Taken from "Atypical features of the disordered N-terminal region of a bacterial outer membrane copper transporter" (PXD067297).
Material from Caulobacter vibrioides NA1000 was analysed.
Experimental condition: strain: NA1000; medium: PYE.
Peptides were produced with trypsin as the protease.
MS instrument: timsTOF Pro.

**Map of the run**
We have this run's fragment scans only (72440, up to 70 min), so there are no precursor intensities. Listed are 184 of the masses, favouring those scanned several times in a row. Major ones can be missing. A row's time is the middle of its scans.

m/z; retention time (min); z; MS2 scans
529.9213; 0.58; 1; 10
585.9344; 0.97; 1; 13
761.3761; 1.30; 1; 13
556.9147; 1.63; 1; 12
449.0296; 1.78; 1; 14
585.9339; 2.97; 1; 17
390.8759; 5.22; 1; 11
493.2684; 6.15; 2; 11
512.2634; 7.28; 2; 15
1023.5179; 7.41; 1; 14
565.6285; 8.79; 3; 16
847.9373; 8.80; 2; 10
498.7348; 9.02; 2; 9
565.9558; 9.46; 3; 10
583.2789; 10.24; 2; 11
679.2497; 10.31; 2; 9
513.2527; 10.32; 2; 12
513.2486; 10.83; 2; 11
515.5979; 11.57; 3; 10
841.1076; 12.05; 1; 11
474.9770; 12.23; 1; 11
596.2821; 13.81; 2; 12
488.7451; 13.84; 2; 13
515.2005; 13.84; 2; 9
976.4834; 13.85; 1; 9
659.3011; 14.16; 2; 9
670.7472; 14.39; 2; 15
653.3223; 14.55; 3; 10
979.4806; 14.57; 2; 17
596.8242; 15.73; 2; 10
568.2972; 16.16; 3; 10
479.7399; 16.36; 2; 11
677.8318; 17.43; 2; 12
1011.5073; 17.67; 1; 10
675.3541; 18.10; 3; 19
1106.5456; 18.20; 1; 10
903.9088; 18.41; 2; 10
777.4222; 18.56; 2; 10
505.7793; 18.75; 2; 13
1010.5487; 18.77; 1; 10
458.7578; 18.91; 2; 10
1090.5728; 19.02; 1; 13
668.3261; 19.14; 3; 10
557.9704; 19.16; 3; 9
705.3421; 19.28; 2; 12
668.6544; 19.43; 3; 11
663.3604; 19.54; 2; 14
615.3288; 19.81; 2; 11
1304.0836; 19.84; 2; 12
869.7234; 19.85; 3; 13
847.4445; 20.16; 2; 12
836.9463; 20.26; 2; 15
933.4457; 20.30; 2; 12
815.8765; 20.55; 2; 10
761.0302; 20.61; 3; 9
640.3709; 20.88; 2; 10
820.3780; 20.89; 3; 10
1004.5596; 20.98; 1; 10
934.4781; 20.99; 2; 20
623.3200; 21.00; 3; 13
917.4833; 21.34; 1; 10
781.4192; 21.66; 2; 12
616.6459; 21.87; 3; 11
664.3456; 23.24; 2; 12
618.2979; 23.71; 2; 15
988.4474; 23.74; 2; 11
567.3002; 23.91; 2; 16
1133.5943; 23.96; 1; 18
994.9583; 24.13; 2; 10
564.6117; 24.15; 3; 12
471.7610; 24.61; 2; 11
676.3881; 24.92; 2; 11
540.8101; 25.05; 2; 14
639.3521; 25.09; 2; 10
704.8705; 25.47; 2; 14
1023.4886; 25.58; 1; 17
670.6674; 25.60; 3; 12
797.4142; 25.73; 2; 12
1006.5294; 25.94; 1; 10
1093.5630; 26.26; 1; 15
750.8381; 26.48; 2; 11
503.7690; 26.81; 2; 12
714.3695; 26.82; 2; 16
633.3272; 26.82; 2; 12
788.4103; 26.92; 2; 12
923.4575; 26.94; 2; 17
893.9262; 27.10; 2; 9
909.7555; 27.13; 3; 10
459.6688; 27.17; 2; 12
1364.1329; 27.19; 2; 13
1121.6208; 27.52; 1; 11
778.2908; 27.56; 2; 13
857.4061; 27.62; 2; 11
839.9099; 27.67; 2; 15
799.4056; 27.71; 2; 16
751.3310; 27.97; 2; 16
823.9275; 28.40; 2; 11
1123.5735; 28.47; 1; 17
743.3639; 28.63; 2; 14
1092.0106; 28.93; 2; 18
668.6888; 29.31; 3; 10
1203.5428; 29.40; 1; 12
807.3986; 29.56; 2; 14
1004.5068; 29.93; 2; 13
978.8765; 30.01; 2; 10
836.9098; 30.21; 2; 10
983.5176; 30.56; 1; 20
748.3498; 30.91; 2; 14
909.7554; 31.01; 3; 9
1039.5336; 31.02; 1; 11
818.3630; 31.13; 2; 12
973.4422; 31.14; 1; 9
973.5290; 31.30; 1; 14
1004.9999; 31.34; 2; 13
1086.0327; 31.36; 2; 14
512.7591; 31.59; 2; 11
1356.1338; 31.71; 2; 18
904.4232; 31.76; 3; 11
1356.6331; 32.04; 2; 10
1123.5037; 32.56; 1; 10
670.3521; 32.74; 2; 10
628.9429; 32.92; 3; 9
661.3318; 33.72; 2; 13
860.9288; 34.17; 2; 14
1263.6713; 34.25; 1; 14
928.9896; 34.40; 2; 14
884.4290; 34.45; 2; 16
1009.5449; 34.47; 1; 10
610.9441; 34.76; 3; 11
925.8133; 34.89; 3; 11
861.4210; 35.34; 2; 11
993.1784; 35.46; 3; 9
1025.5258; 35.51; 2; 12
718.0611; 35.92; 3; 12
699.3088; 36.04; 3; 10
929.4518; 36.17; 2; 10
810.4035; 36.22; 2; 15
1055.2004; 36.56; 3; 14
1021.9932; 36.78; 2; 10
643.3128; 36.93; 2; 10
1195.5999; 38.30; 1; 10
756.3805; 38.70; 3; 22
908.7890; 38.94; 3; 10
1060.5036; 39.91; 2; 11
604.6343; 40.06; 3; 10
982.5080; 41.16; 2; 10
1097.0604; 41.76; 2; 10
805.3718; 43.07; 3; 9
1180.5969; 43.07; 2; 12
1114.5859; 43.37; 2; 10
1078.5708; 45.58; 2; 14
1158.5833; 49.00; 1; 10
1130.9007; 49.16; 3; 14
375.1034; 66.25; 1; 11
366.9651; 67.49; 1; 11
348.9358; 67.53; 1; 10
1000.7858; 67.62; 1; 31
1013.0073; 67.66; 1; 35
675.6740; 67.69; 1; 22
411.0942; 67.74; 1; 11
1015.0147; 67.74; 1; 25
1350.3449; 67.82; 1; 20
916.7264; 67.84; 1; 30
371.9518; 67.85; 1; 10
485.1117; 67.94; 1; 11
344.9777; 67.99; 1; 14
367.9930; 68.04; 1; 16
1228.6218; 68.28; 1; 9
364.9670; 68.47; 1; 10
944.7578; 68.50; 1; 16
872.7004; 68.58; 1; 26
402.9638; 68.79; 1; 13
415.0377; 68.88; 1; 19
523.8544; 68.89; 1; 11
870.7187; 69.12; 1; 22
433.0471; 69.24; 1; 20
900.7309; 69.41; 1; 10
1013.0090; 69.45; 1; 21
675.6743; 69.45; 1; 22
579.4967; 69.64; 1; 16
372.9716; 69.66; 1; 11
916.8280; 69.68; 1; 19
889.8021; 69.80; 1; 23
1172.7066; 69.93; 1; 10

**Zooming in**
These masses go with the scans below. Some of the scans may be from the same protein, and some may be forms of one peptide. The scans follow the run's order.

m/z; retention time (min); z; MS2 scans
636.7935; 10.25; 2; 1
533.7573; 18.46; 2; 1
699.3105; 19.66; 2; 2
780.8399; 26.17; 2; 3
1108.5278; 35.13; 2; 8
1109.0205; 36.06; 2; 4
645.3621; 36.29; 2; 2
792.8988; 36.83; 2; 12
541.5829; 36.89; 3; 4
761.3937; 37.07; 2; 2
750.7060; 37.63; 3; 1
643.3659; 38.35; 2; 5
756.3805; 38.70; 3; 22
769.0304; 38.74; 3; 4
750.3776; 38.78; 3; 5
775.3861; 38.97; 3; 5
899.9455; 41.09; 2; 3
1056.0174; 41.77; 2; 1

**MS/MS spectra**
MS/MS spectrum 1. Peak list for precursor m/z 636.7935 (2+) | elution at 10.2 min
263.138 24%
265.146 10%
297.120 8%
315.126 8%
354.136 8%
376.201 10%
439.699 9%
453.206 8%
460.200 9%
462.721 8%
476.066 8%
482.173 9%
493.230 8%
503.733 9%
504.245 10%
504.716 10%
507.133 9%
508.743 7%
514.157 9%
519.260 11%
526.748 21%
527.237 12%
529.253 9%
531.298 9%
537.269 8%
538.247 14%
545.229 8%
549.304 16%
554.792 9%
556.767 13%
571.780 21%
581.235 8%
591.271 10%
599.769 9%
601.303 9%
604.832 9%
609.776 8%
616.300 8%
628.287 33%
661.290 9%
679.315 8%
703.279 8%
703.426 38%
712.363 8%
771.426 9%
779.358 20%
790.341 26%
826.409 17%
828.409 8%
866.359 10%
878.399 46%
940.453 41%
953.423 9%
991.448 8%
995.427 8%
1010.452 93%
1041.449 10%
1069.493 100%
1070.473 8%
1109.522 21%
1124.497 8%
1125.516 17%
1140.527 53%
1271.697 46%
Fragment matches:
y8 953.423
y9 +G 1010.452
y10 +V 1109.522
b2 +YV 263.138
b5 +GKT 549.304
b6 +Y 712.363
b7 +N 826.409
b8 +N 940.453
b9 +E 1069.493
b10 +A 1140.527
y3-H2O 315.126
b5-H2O 531.298
p-NH3^2+ 628.287
Candidate: YVGKTYNNEAN (prob. 99%)

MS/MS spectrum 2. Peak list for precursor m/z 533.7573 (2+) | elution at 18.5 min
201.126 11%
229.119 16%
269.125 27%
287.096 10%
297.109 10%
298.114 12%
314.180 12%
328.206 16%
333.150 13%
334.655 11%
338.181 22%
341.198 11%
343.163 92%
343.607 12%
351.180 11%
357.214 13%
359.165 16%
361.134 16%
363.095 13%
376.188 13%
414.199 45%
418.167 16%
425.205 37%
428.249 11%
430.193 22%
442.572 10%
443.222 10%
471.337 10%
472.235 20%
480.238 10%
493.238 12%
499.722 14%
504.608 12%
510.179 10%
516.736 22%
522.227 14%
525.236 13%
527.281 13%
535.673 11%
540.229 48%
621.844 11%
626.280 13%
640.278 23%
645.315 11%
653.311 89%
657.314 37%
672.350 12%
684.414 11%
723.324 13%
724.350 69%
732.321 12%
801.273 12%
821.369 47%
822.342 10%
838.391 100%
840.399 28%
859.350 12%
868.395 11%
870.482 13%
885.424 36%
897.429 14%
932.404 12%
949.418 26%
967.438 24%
Fragment matches:
y2 +DY 297.109
y3 +K 425.205
y4 +D 540.229
y5 +L 653.311
y6 +A 724.350
y7 +N 838.391
y8 +E 967.438
b2 +VE 229.119
b3 +N 343.163
b4 +A 414.199
b5 +L 527.281
b8 +DKD 885.424
b8^2+ 443.222
y4-H2O 522.227
y7-NH3 821.369
y8-H2O 949.418
b8-NH3 868.395
a2 201.126
p-NH3^2+ 525.236
internal LDK 357.214
internal ALDK 428.249
Candidate: VENALDKDY (prob. 99%)

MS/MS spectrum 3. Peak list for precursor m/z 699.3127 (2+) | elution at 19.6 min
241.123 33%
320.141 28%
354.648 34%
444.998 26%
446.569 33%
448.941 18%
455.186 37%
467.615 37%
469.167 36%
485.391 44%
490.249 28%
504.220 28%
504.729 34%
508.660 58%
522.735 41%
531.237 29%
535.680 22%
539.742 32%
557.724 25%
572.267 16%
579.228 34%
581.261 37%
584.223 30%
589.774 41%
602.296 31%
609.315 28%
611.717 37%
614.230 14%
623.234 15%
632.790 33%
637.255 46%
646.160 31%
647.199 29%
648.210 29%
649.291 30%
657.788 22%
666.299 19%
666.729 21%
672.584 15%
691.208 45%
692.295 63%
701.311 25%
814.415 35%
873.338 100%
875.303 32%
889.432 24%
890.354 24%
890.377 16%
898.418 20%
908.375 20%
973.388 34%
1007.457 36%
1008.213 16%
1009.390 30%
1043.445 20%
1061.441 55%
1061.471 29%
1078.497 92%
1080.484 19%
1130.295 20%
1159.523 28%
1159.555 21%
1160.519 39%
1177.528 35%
Fragment matches:
y3 +VSD 320.141
y5 +VA 490.249
b8 908.375
b9 +V 1007.457
b10 +A 1078.497
b11 +V 1177.528
b8-H2O 890.354
b10-NH3 1061.441
b11-H2O 1159.523
b11-NH3 1160.519
Candidate: TYNNEANTVAVSD (prob. 40%); none of these (prob. 60%)

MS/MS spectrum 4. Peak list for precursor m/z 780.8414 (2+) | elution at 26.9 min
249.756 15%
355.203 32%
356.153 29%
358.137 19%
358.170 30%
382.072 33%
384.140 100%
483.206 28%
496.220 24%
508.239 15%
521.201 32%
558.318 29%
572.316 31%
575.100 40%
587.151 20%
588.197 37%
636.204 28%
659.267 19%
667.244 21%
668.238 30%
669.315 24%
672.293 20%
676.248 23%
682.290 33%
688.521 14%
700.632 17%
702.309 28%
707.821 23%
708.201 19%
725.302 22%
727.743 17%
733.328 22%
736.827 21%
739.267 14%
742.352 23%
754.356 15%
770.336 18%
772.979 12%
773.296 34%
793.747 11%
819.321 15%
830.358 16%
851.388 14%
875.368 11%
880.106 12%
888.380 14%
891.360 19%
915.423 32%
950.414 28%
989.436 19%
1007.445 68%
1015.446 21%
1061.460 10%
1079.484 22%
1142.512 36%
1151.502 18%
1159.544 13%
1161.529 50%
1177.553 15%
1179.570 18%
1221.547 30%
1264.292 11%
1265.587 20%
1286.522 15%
Fragment matches:
y3 +SDY 384.140
y4 +V 483.206
y7 +TVA 754.356
b9 1007.445
b11 +AV 1177.553
y8-NH3 851.388
b6-NH3 676.248
b8-NH3 891.360
b9-H2O 989.436
b10-NH3 1061.460
b11-H2O 1159.544
internal NNE 358.137
internal YNNE 521.201
Candidate: TYNNEANTVAVSDY (prob. 65%); none of these (prob. 35%)

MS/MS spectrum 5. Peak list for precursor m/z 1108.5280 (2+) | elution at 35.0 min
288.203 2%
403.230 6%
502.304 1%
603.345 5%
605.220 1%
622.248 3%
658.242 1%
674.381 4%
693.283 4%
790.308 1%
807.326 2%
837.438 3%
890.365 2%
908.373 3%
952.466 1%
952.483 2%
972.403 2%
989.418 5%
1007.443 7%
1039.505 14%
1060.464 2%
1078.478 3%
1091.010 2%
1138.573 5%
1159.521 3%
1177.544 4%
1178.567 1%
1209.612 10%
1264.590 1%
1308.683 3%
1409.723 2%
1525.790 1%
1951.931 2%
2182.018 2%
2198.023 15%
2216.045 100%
Fragment matches:
y2 +LR 288.203
y3 +D 403.230
y5 +TV 603.345
y6 +A 674.381
y7 +Y 837.438
y8 +D 952.466
y9 +S 1039.505
y10 +V 1138.573
y11 +A 1209.612
y12 +V 1308.683
y13 +T 1409.723
y18 1951.931
b5 622.248
b6 +A 693.283
b7 +N 807.326
b8 +T 908.373
b9 +V 1007.443
b10 +A 1078.478
b11 +V 1177.544
b12 +S 1264.590
b5-NH3 605.220
b8-H2O 890.365
b10-H2O 1060.464
p 2216.045
Candidate: TYNNEANTVAVSDYATVDLR (prob. 99%)

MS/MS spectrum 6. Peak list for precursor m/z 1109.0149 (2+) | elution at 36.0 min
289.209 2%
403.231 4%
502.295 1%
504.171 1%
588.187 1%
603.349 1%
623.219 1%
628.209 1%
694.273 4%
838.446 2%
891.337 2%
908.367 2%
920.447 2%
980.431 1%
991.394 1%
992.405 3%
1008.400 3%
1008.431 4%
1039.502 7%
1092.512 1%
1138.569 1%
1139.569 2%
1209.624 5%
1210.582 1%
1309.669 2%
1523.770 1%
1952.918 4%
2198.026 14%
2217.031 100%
Fragment matches:
y3 +DLR 403.231
y4 +V 502.295
y5 +T 603.349
y9 1039.502
y10 +V 1138.569
y11 +A 1209.624
y14 +NTV 1523.770
y18 1952.918
b5 623.219
b6 +A 694.273
b9 +NTV 1008.431
b8-H2O 891.337
b9-NH3 991.394
a9 980.431
p 2217.031
Candidate: TYN[Deamidated]NEANTVAVSDYATVDLR (prob. 45%); TYNN[Deamidated]EANTVAVSDYATVDLR (prob. 40%)
The doubt is over which residue is modified.

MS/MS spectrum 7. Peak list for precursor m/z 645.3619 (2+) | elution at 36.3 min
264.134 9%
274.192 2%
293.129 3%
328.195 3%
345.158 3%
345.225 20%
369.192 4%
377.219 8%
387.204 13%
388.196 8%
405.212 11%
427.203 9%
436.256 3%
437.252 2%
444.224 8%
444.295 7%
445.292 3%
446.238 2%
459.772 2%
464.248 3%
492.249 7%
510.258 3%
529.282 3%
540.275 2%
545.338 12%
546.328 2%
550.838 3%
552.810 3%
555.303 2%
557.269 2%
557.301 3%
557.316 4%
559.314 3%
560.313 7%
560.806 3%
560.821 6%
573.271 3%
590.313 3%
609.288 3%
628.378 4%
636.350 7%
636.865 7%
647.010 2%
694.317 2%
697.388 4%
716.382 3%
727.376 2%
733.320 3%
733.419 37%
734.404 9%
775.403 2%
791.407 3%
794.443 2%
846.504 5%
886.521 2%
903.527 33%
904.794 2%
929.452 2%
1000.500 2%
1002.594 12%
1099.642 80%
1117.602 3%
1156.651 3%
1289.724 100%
Fragment matches:
y2 +VR 274.192
y3 +A 345.225
y4 +V 444.295
y5 +T 545.338
y7 +ST 733.419
y8 +L 846.504
y9 +G 903.527
y10 +V 1002.594
y11 +P 1099.642
b3 +W[Trp->Kynurenin]PV 387.204
b4 +G 444.224
b5 +L 557.301
y3-NH3 328.195
y6-H2O 628.378
y7-NH3 716.382
b3-H2O 369.192
b7-H2O 727.376
p-H2O^2+ 636.350
p 1289.724
Candidate: W[Trp->Kynurenin]PVGLSTTVAVR (prob. 90%)

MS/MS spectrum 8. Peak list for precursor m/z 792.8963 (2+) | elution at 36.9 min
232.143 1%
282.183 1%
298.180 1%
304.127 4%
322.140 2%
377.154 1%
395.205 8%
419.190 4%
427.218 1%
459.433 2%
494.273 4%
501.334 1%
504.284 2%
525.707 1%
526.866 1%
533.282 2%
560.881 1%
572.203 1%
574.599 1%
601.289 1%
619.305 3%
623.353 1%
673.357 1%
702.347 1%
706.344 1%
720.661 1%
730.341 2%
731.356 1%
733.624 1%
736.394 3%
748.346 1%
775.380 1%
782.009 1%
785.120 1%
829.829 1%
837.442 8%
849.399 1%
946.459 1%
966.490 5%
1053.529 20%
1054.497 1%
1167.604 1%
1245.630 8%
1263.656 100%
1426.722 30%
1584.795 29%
Fragment matches:
y2 +GR 232.143
y3 +Y 395.205
y4 +V 494.273
y6 +LE 736.394
y7 +T 837.442
y8 +E 966.490
y9 +S 1053.529
y11 +PI 1263.656
y12 +Y 1426.722
b3 +ASY 322.140
b4 +P 419.190
b6 +IS 619.305
b7 +E 748.346
b8 +T 849.399
y11-H2O 1245.630
b3-H2O 304.127
b6-H2O 601.289
b7-H2O 730.341
p 1584.795
internal PISE 427.218
Candidate: ASYPISETLEVYGR (prob. 99%)

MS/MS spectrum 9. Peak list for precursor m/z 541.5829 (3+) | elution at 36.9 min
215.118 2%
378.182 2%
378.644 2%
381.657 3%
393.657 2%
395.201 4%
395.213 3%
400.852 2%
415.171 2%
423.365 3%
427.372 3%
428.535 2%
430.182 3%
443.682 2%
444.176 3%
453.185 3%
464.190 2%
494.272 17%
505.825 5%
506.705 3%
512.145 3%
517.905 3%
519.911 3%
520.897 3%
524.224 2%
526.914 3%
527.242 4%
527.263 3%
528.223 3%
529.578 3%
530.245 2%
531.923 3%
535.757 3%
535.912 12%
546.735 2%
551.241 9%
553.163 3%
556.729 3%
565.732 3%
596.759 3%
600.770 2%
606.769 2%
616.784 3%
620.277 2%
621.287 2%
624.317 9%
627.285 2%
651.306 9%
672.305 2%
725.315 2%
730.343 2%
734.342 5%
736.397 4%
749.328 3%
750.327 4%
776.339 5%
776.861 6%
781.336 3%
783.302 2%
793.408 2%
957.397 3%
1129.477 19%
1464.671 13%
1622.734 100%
Fragment matches:
y3 +YGR 395.201
y4 +V 494.272
y6 +LE 736.397
y11^2+ 651.306
y12 +Y 1464.671
y13^2+ +S 776.339
y13^3+ 517.905
b10 1129.477
y2-NH3 215.118
y3-NH3 378.182
p-NH3^3+ 535.912
p 1622.734
Candidate: ASYPISETLEVYGR + a calcium ion in place of two protons (+37.947 Da) (site open) (prob. 40%); none of these (prob. 60%)

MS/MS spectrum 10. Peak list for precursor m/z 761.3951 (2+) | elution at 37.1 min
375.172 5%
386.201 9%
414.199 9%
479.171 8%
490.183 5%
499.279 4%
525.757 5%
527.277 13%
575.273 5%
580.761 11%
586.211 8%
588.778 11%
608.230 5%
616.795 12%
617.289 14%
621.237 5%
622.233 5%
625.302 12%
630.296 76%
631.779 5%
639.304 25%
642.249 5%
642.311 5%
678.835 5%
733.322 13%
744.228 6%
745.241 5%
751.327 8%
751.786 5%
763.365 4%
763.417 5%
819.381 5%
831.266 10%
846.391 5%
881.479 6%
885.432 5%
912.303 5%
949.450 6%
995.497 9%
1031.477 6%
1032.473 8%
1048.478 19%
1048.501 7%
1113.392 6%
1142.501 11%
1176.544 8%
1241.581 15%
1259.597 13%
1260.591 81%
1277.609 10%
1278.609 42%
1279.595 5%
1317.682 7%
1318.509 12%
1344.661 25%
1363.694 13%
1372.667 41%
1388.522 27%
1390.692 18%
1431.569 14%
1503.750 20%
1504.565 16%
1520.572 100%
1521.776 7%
Relative to scan 2, the neutral mass is about 455.28 Da heavier. Shared peaks include that scan's b4, b5 and b8. Moved by the same mass: scan 2's y4 to 995.497 (y8 here).
Fragment matches:
y8 995.497
b4 414.199
b5 +L 527.277
b6 +D 642.311
b8 +KD 885.432
b9 +Y 1048.501
b10 +Q 1176.544
b10^2+ 588.778
b11 +T 1277.609
b11^2+ 639.304
b12 +I 1390.692
b9-NH3 1031.477
b11-H2O 1259.597
b11-NH3 1260.591
b11-H2O^2+ 630.296
b12-H2O 1372.667
a4 386.201
p 1521.776
b9-NH3 iso1 1032.473
Candidate: VENALDKDYQTIL (prob. 99%)

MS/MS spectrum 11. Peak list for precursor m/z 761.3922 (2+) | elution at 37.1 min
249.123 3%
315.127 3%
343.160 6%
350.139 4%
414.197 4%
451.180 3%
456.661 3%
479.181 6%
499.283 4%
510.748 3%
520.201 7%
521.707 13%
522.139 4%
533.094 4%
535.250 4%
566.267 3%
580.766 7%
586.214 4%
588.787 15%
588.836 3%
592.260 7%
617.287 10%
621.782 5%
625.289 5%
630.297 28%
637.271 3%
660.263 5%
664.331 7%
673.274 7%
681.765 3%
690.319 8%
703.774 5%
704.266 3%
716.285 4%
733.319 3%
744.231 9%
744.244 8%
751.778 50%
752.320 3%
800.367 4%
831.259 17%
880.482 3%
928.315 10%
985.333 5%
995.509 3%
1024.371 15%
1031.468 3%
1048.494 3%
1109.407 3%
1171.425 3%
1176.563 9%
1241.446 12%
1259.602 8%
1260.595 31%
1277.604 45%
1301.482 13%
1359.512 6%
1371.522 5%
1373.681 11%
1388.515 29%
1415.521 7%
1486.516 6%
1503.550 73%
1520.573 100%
The same precursor as scan 10 and at about the same time. Shared peaks include scan 10's b4, b9, b10, b10^2+, b11 and y8.
Fragment matches:
y7 880.482
y8 +D 995.509
b3 +VEN 343.160
b4 +A 414.197
b9 1048.494
b10 +Q 1176.563
b10^2+ 588.787
b11 +T 1277.604
b6-NH3 625.289
b9-NH3 1031.468
b11-H2O 1259.602
b11-NH3 1260.595
b11-H2O^2+ 630.297
b12-NH3 1373.681
internal KDYQ 535.250
Candidate: VENALDKDYQTIL (prob. 99%)

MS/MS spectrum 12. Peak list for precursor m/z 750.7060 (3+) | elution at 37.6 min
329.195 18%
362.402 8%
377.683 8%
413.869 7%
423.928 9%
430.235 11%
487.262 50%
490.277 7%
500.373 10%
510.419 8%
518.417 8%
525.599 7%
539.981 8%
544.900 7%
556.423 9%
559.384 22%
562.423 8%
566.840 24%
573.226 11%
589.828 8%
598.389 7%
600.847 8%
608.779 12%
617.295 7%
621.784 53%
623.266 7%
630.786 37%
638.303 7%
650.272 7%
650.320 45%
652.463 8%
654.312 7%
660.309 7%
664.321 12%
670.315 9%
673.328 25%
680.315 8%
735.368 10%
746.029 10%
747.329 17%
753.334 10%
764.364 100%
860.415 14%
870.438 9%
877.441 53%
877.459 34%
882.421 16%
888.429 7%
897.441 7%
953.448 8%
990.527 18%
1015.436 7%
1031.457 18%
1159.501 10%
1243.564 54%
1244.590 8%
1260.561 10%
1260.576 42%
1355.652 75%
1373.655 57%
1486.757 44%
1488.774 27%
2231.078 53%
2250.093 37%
Fragment matches:
y3 +PGR 329.195
y4 +T 430.235
y5 +G 487.262
y6 +Y 650.320
y7 +N 764.364
y8 +L 877.459
y9 +I 990.527
b9 1031.457
b10 +Q 1159.501
b11 +T 1260.576
b11^2+ 630.786
b12 +I 1373.655
b13 +L 1486.757
b15^2+ +NY 882.421
y7-NH3 747.329
y8-NH3 860.415
b7-H2O 735.368
b11-NH3 1243.564
b11-H2O^2+ 621.784
b12-H2O 1355.652
p 2250.093
Candidate: VEN[Ammonia-loss]ALDKDYQTILNYGTPGR (prob. 35%); none of these (prob. 65%)

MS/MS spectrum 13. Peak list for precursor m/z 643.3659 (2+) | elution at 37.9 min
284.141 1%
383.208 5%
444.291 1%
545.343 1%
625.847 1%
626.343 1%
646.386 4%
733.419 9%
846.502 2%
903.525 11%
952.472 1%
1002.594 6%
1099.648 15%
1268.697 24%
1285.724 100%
Against scan 7, this peptide measures about 3.99 Da lighter. Shared peaks include that scan's y4, y5, y7, y8, y9, y10 and y11. Shifted by that mass: that scan's b3 to 383.208.
Fragment matches:
y4 444.291
y5 +T 545.343
y6 +T 646.386
y7 +S 733.419
y8 +L 846.502
y9 +G 903.525
y10 +V 1002.594
y11 +P 1099.648
b2 +WP 284.141
b3 +V 383.208
p 1285.724
Candidate: WPVGLSTTVAVR (prob. 99%)

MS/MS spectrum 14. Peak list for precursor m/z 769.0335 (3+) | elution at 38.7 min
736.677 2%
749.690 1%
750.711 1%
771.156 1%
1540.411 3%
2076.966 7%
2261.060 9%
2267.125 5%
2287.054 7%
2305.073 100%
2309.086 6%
Fragment matches: no ion series assigned
Candidate: no reliable match

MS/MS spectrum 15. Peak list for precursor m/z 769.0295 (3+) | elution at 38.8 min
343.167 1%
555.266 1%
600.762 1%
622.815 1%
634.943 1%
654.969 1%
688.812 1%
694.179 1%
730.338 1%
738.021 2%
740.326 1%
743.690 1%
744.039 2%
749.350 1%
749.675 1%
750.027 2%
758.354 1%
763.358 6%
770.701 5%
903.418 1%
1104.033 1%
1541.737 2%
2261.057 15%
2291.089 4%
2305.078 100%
Fragment matches: no ion series assigned
Candidate: unknown

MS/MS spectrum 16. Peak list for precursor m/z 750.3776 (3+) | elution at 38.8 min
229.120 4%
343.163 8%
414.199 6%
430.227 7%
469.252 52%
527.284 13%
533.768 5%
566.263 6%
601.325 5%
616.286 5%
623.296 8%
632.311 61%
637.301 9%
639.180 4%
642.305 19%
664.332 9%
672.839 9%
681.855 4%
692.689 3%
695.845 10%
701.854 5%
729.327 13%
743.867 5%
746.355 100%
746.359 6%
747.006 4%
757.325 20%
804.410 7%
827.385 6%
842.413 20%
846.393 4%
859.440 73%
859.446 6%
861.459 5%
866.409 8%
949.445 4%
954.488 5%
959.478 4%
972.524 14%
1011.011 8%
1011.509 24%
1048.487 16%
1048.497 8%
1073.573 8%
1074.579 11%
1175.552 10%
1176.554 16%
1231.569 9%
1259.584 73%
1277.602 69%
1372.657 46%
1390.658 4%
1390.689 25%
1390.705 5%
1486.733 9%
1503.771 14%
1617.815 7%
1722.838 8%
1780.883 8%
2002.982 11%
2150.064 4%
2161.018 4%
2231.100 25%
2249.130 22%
Compared with scan 10, this peptide measures about 727.34 Da heavier. Shared peaks include that scan's b4, b5, b6, b9, b10, b11 and b12. Shifted by that mass: that scan's y8 to 1722.838 (y15 here).
Fragment matches:
y5 469.252
y6 +Y 632.311
y7 +N 746.359
y8 +L 859.440
y8^2+ 430.227
y9 +I 972.524
y10 +T 1073.573
y11^2+ +Q 601.325
y14^2+ +KDY 804.410
y15 +D 1722.838
y18^2+ +NAL 1011.011
y19 +E 2150.064
b2 +VE 229.120
b3 +N 343.163
b4 +A 414.199
b5 +L 527.284
b6 +D 642.305
b9 +KDY 1048.497
b10 +Q 1176.554
b11 +T 1277.602
b12 +I 1390.689
b12^2+ 695.845
b13 +L 1503.771
b14 +N 1617.815
b15 +Y 1780.883
y7-NH3 729.327
y8-NH3 842.413
y18-H2O 2002.982
b11-H2O 1259.584
b12-H2O 1372.657
b13-NH3 1486.733
b13-NH3^2+ 743.867
p 2249.130
Candidate: VENALDKDYQTILNYGT[Dehydrated]PGR (prob. 80%); none of these (prob. 20%)

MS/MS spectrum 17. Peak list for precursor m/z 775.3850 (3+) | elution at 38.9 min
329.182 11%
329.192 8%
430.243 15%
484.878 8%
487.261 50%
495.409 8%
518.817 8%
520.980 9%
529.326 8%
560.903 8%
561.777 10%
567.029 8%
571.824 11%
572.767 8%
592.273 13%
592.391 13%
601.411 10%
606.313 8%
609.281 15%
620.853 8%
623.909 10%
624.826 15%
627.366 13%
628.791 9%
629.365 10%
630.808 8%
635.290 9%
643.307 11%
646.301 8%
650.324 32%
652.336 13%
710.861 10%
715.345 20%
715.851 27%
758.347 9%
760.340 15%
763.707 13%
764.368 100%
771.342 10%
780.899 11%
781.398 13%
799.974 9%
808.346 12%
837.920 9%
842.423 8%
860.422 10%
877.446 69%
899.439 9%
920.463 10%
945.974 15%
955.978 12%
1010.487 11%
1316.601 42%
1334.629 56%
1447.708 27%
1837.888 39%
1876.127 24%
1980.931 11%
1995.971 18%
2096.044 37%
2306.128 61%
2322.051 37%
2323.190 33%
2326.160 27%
Fragment matches:
y3 +PGR 329.192
y4 +T 430.243
y5 +G 487.261
y6 +Y 650.324
y7 +N 764.368
y8 +L 877.446
y15^2+ 899.439
y16^2+ +L 955.978
y18 +NA 2096.044
b11 1334.629
b12 +I 1447.708
b13^2+ +L 780.899
b14^2+ +N 837.920
b15 +Y 1837.888
b17 +GT 1995.971
y8-NH3 860.422
b11-H2O 1316.601
b12-H2O^2+ 715.345
b12-NH3^2+ 715.851
internal K[Carbamidomethyl]DYQ 592.273
b13^2+ iso1 781.398
Candidate: VENALDK[Carbamidomethyl]DYQTILNYGTPGR (prob. 70%); none of these (prob. 30%)

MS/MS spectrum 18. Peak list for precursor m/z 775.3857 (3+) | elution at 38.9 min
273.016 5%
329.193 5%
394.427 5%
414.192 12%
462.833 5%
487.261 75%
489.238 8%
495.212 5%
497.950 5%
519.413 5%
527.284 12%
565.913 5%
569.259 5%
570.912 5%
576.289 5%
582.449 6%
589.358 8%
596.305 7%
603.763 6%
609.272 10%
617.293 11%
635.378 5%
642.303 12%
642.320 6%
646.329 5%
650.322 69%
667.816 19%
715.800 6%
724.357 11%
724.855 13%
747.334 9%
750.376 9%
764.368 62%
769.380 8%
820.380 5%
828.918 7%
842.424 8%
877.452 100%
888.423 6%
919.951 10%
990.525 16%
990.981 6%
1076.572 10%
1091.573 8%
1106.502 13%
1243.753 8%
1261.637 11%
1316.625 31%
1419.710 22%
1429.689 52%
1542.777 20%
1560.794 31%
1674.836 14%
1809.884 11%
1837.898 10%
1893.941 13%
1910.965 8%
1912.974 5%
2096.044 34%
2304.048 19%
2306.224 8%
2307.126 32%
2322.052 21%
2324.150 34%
Against scan 10, the neutral mass is about 802.36 Da heavier. Shared peaks include scan 10's b4, b5 and b6.
Fragment matches:
y3 +PGR 329.193
y5 +GT 487.261
y6 +Y 650.322
y7 +N 764.368
y8 +L 877.452
y9 +I 990.525
y10 +T 1091.573
y16 1910.965
y18 +NA 2096.044
b4 414.192
b5 +L 527.284
b6 +D 642.303
b10^2+ 617.293
b11^2+ +T 667.816
b12^2+ +I 724.357
b13 +L 1560.794
b14 +N 1674.836
b15 +Y 1837.898
y7-NH3 747.334
y16-NH3 1893.941
b11-H2O 1316.625
b12-H2O 1429.689
b13-H2O 1542.777
b14-H2O^2+ 828.918
p-H2O^3+ 769.380
p 2324.150
b12^2+ iso1 724.855
Candidate: VENALDK[Carbamidomethyl]DYQTILNYGTPGR (prob. 70%); none of these (prob. 30%)

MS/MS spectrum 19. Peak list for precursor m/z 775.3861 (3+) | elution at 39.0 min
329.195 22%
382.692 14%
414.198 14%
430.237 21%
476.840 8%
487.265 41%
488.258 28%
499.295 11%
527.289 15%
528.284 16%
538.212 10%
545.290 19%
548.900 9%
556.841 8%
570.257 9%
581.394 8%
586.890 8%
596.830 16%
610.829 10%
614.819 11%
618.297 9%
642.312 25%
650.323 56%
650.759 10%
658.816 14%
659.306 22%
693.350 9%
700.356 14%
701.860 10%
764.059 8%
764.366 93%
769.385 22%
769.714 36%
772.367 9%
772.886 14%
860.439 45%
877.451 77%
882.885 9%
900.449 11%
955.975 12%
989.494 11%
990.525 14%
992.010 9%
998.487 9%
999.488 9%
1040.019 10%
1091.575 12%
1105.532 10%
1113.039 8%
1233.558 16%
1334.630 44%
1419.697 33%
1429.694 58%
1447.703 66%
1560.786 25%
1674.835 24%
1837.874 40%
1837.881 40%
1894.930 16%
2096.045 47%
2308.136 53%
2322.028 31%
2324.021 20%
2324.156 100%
Relative to scan 10, this peptide measures about 802.36 Da heavier. Recurring here: scan 10's b4, b5 and b6.
Fragment matches:
y3 +PGR 329.195
y4 +T 430.237
y5 +G 487.265
y6 +Y 650.323
y7 +N 764.366
y7^2+ 382.692
y8 +L 877.451
y9 +I 990.525
y10 +T 1091.575
y16^2+ 955.975
y18 +NA 2096.045
y19^2+ +E 1113.039
b4 414.198
b5 +L 527.289
b6 +D 642.312
b9 +K[Carbamidomethyl]DY 1105.532
b10 +Q 1233.558
b11 +T 1334.630
b12 +I 1447.703
b13 +L 1560.786
b14 +N 1674.835
b15 +Y 1837.881
b16 +G 1894.930
b17^2+ +T 998.487
y8-NH3 860.439
y18-NH3^2+ 1040.019
b11-H2O^2+ 658.816
b11-NH3^2+ 659.306
b12-H2O 1429.694
b17-H2O^2+ 989.494
p-H2O^3+ 769.385
p-NH3^3+ 769.714
p 2324.156
Candidate: VENALDK[Carbamidomethyl]DYQTILNYGTPGR (prob. 70%); none of these (prob. 30%)

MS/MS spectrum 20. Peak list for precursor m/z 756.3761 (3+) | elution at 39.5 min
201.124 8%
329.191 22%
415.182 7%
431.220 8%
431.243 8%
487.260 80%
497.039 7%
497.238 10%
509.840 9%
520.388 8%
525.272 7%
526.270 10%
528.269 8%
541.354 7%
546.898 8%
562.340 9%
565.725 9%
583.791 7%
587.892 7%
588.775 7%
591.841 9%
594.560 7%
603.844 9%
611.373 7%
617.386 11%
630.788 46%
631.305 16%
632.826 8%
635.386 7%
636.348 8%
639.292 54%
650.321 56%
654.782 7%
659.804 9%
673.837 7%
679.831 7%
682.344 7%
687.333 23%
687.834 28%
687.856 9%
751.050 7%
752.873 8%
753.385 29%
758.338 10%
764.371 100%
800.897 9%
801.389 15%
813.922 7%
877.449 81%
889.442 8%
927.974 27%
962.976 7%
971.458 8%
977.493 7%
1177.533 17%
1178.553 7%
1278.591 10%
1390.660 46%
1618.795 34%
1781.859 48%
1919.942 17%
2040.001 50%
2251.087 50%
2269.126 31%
Fragment matches:
y3 +PGR 329.191
y5 +GT 487.260
y6 +Y 650.321
y7 +N 764.371
y8 +L 877.449
y17^2+ 962.976
b10^2+ 588.775
b11^2+ +T 639.292
b12 +I 1390.660
b7-NH3 753.385
b11-NH3^2+ 630.788
b12-NH3^2+ 687.333
b14-NH3^2+ 800.897
a2 201.124
b12-NH3^2+ iso1 687.834
Candidate: VENALDKDYQTILNYGTPGR (prob. 90%)

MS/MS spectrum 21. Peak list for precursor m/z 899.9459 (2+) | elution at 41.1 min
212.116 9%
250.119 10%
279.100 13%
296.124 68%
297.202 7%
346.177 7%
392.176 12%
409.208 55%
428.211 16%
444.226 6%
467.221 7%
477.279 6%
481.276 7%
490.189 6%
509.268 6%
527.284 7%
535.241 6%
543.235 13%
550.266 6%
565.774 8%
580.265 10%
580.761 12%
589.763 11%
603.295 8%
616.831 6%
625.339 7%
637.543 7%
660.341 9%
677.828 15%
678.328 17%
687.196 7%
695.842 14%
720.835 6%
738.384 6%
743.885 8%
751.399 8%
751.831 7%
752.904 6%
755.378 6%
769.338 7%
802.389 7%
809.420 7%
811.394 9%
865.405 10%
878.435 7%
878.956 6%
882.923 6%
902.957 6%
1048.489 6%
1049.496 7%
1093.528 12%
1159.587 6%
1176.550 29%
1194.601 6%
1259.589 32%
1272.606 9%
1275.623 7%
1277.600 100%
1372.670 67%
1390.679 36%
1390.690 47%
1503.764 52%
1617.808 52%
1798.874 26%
Compared with scan 10, this peptide measures about 277.10 Da heavier. The peaks in common include that scan's b5, b9, b10, b11 and b12. Moved by the same mass: scan 10's y8 to 1272.606 (y10 here).
Fragment matches:
y2 +NY 296.124
y3 +L 409.208
y6 +QTI 751.399
y10 1272.606
b5 527.284
b9 1048.489
b10 +Q 1176.550
b11 +T 1277.600
b12 +I 1390.690
b12^2+ 695.842
b13 +L 1503.764
b14 +N 1617.808
b14^2+ 809.420
y2-NH3 279.100
y3-NH3 392.176
b5-H2O 509.268
b10-NH3^2+ 580.265
b11-H2O 1259.589
b12-H2O 1372.670
b13-NH3^2+ 743.885
p 1798.874
internal ENAL 428.211
b9 iso1 1049.496
Candidate: VENALDKDYQTILNY (prob. 99%)

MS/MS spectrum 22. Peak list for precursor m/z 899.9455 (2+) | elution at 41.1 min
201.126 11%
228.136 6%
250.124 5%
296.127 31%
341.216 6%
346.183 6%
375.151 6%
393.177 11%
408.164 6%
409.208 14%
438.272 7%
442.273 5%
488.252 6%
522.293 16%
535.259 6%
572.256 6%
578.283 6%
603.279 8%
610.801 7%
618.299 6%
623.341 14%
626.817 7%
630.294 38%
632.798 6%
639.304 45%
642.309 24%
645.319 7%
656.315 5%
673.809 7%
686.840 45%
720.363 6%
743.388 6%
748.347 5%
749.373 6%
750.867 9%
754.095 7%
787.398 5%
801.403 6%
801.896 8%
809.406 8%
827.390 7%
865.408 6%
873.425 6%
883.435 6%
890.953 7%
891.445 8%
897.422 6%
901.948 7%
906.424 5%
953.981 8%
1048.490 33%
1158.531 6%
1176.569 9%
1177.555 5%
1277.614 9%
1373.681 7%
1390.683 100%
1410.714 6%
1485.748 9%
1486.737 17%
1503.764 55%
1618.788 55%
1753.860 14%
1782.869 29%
Same precursor as scan 21 and at about the same time. The peaks in common include scan 21's b9, b10, b11, b12, b13, b14^2+, y2 and y3.
Fragment matches:
y2 +NY 296.127
y3 +L 409.208
y4 +I 522.293
y5 +T 623.341
b6 642.309
b9 +KDY 1048.490
b10 +Q 1176.569
b11 +T 1277.614
b11^2+ 639.304
b12 +I 1390.683
b13 +L 1503.764
b14^2+ +N 809.406
y7-NH3 897.422
y12-NH3^2+ 720.363
b10-H2O 1158.531
b11-H2O^2+ 630.294
b12-NH3 1373.681
b12-H2O^2+ 686.840
b13-H2O 1485.748
b13-NH3 1486.737
b13-H2O^2+ 743.388
a2 201.126
p-H2O^2+ 890.953
p-NH3^2+ 891.445
internal LN 228.136
internal ILN 341.216
internal YQT 393.177
Candidate: VENALDKDYQTILNY (prob. 99%)

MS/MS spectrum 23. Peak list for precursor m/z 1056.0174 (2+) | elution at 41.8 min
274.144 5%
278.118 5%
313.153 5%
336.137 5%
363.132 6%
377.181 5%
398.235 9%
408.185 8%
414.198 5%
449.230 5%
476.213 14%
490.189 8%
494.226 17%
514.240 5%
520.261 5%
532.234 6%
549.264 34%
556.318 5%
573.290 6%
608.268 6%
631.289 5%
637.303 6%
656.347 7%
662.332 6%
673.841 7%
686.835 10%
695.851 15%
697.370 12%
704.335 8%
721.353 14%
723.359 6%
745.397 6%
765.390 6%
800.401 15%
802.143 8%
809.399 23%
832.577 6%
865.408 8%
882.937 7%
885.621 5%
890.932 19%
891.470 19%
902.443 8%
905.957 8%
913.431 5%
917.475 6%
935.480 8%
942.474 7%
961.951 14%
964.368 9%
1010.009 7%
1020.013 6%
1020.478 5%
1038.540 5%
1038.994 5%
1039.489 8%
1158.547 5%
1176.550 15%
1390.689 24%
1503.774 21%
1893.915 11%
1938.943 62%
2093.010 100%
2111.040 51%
Against scan 20, the neutral mass is about 156.09 Da lighter. Recurring here: scan 20's b12. Shifted by that mass: scan 20's y6 to 494.226 (y5 here), y8 to 721.353 (y7 here).
Fragment matches:
y3 +TPG 274.144
y5 +YG 494.226
y6 +N 608.268
y7 +L 721.353
y9 +TI 935.480
b4 414.198
b10 1176.550
b12 +TI 1390.689
b12^2+ 695.851
b13 +L 1503.774
b14^2+ +N 809.399
b15^2+ +Y 890.932
b17 +GT 1938.943
y4-H2O 313.153
y5-H2O 476.213
y7-NH3 704.335
y9-H2O 917.475
b10-H2O 1158.547
b12-H2O^2+ 686.835
b14-H2O^2+ 800.401
p 2111.040
Candidate: VENALDKDYQTILNYGTPG (prob. 90%)

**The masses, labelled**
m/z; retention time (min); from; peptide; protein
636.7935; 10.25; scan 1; YVGKTYNNEAN; Vitamin B12 receptor (A0A0H3C7I0)
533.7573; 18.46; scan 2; VENALDKDY; Vitamin B12 receptor (A0A0H3C7I0)
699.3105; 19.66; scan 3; TYNNEANTVAVSD (only a guess); Vitamin B12 receptor (A0A0H3C7I0), if the peptide is right
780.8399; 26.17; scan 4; TYNNEANTVAVSDY (uncertain); Vitamin B12 receptor (A0A0H3C7I0), if the peptide is right
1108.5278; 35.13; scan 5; TYNNEANTVAVSDYATVDLR; Vitamin B12 receptor (A0A0H3C7I0)
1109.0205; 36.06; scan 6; TYN[Deamidated]NEANTVAVSDYATVDLR (site uncertain); Vitamin B12 receptor (A0A0H3C7I0)
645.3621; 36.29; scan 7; W[Trp->Kynurenin]PVGLSTTVAVR; Vitamin B12 receptor (A0A0H3C7I0)
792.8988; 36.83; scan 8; ASYPISETLEVYGR; Vitamin B12 receptor (A0A0H3C7I0)
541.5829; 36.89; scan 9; ASYPISETLEVYGR + a calcium ion in place of two protons (+37.947 Da) (site open) (only a guess); Vitamin B12 receptor (A0A0H3C7I0), if the peptide is right
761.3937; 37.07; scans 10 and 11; VENALDKDYQTIL; Vitamin B12 receptor (A0A0H3C7I0)
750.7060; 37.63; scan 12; VEN[Ammonia-loss]ALDKDYQTILNYGTPGR (only a guess); Vitamin B12 receptor (A0A0H3C7I0), if the peptide is right
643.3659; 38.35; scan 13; WPVGLSTTVAVR; Vitamin B12 receptor (A0A0H3C7I0)
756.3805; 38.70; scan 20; VENALDKDYQTILNYGTPGR; Vitamin B12 receptor (A0A0H3C7I0)
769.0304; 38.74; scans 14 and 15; no label; -
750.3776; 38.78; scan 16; VENALDKDYQTILNYGT[Dehydrated]PGR (uncertain); Vitamin B12 receptor (A0A0H3C7I0), if the peptide is right
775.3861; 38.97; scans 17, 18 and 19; VENALDK[Carbamidomethyl]DYQTILNYGTPGR (uncertain); Vitamin B12 receptor (A0A0H3C7I0), if the peptide is right
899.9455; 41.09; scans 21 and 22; VENALDKDYQTILNY; Vitamin B12 receptor (A0A0H3C7I0)
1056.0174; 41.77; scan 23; VENALDKDYQTILNYGTPG; Vitamin B12 receptor (A0A0H3C7I0)

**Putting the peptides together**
- Scans 1, 2, 5, 6, 7, 8, 10, 11, 13, 20, 21, 22 and 23: 9 peptides of Vitamin B12 receptor (CCNA_01826, A0A0H3C7I0). These scans cover residues 571-640 of its 650 residues. Scans 3, 4, 9, 12, 16, 17, 18 and 19 may belong here too.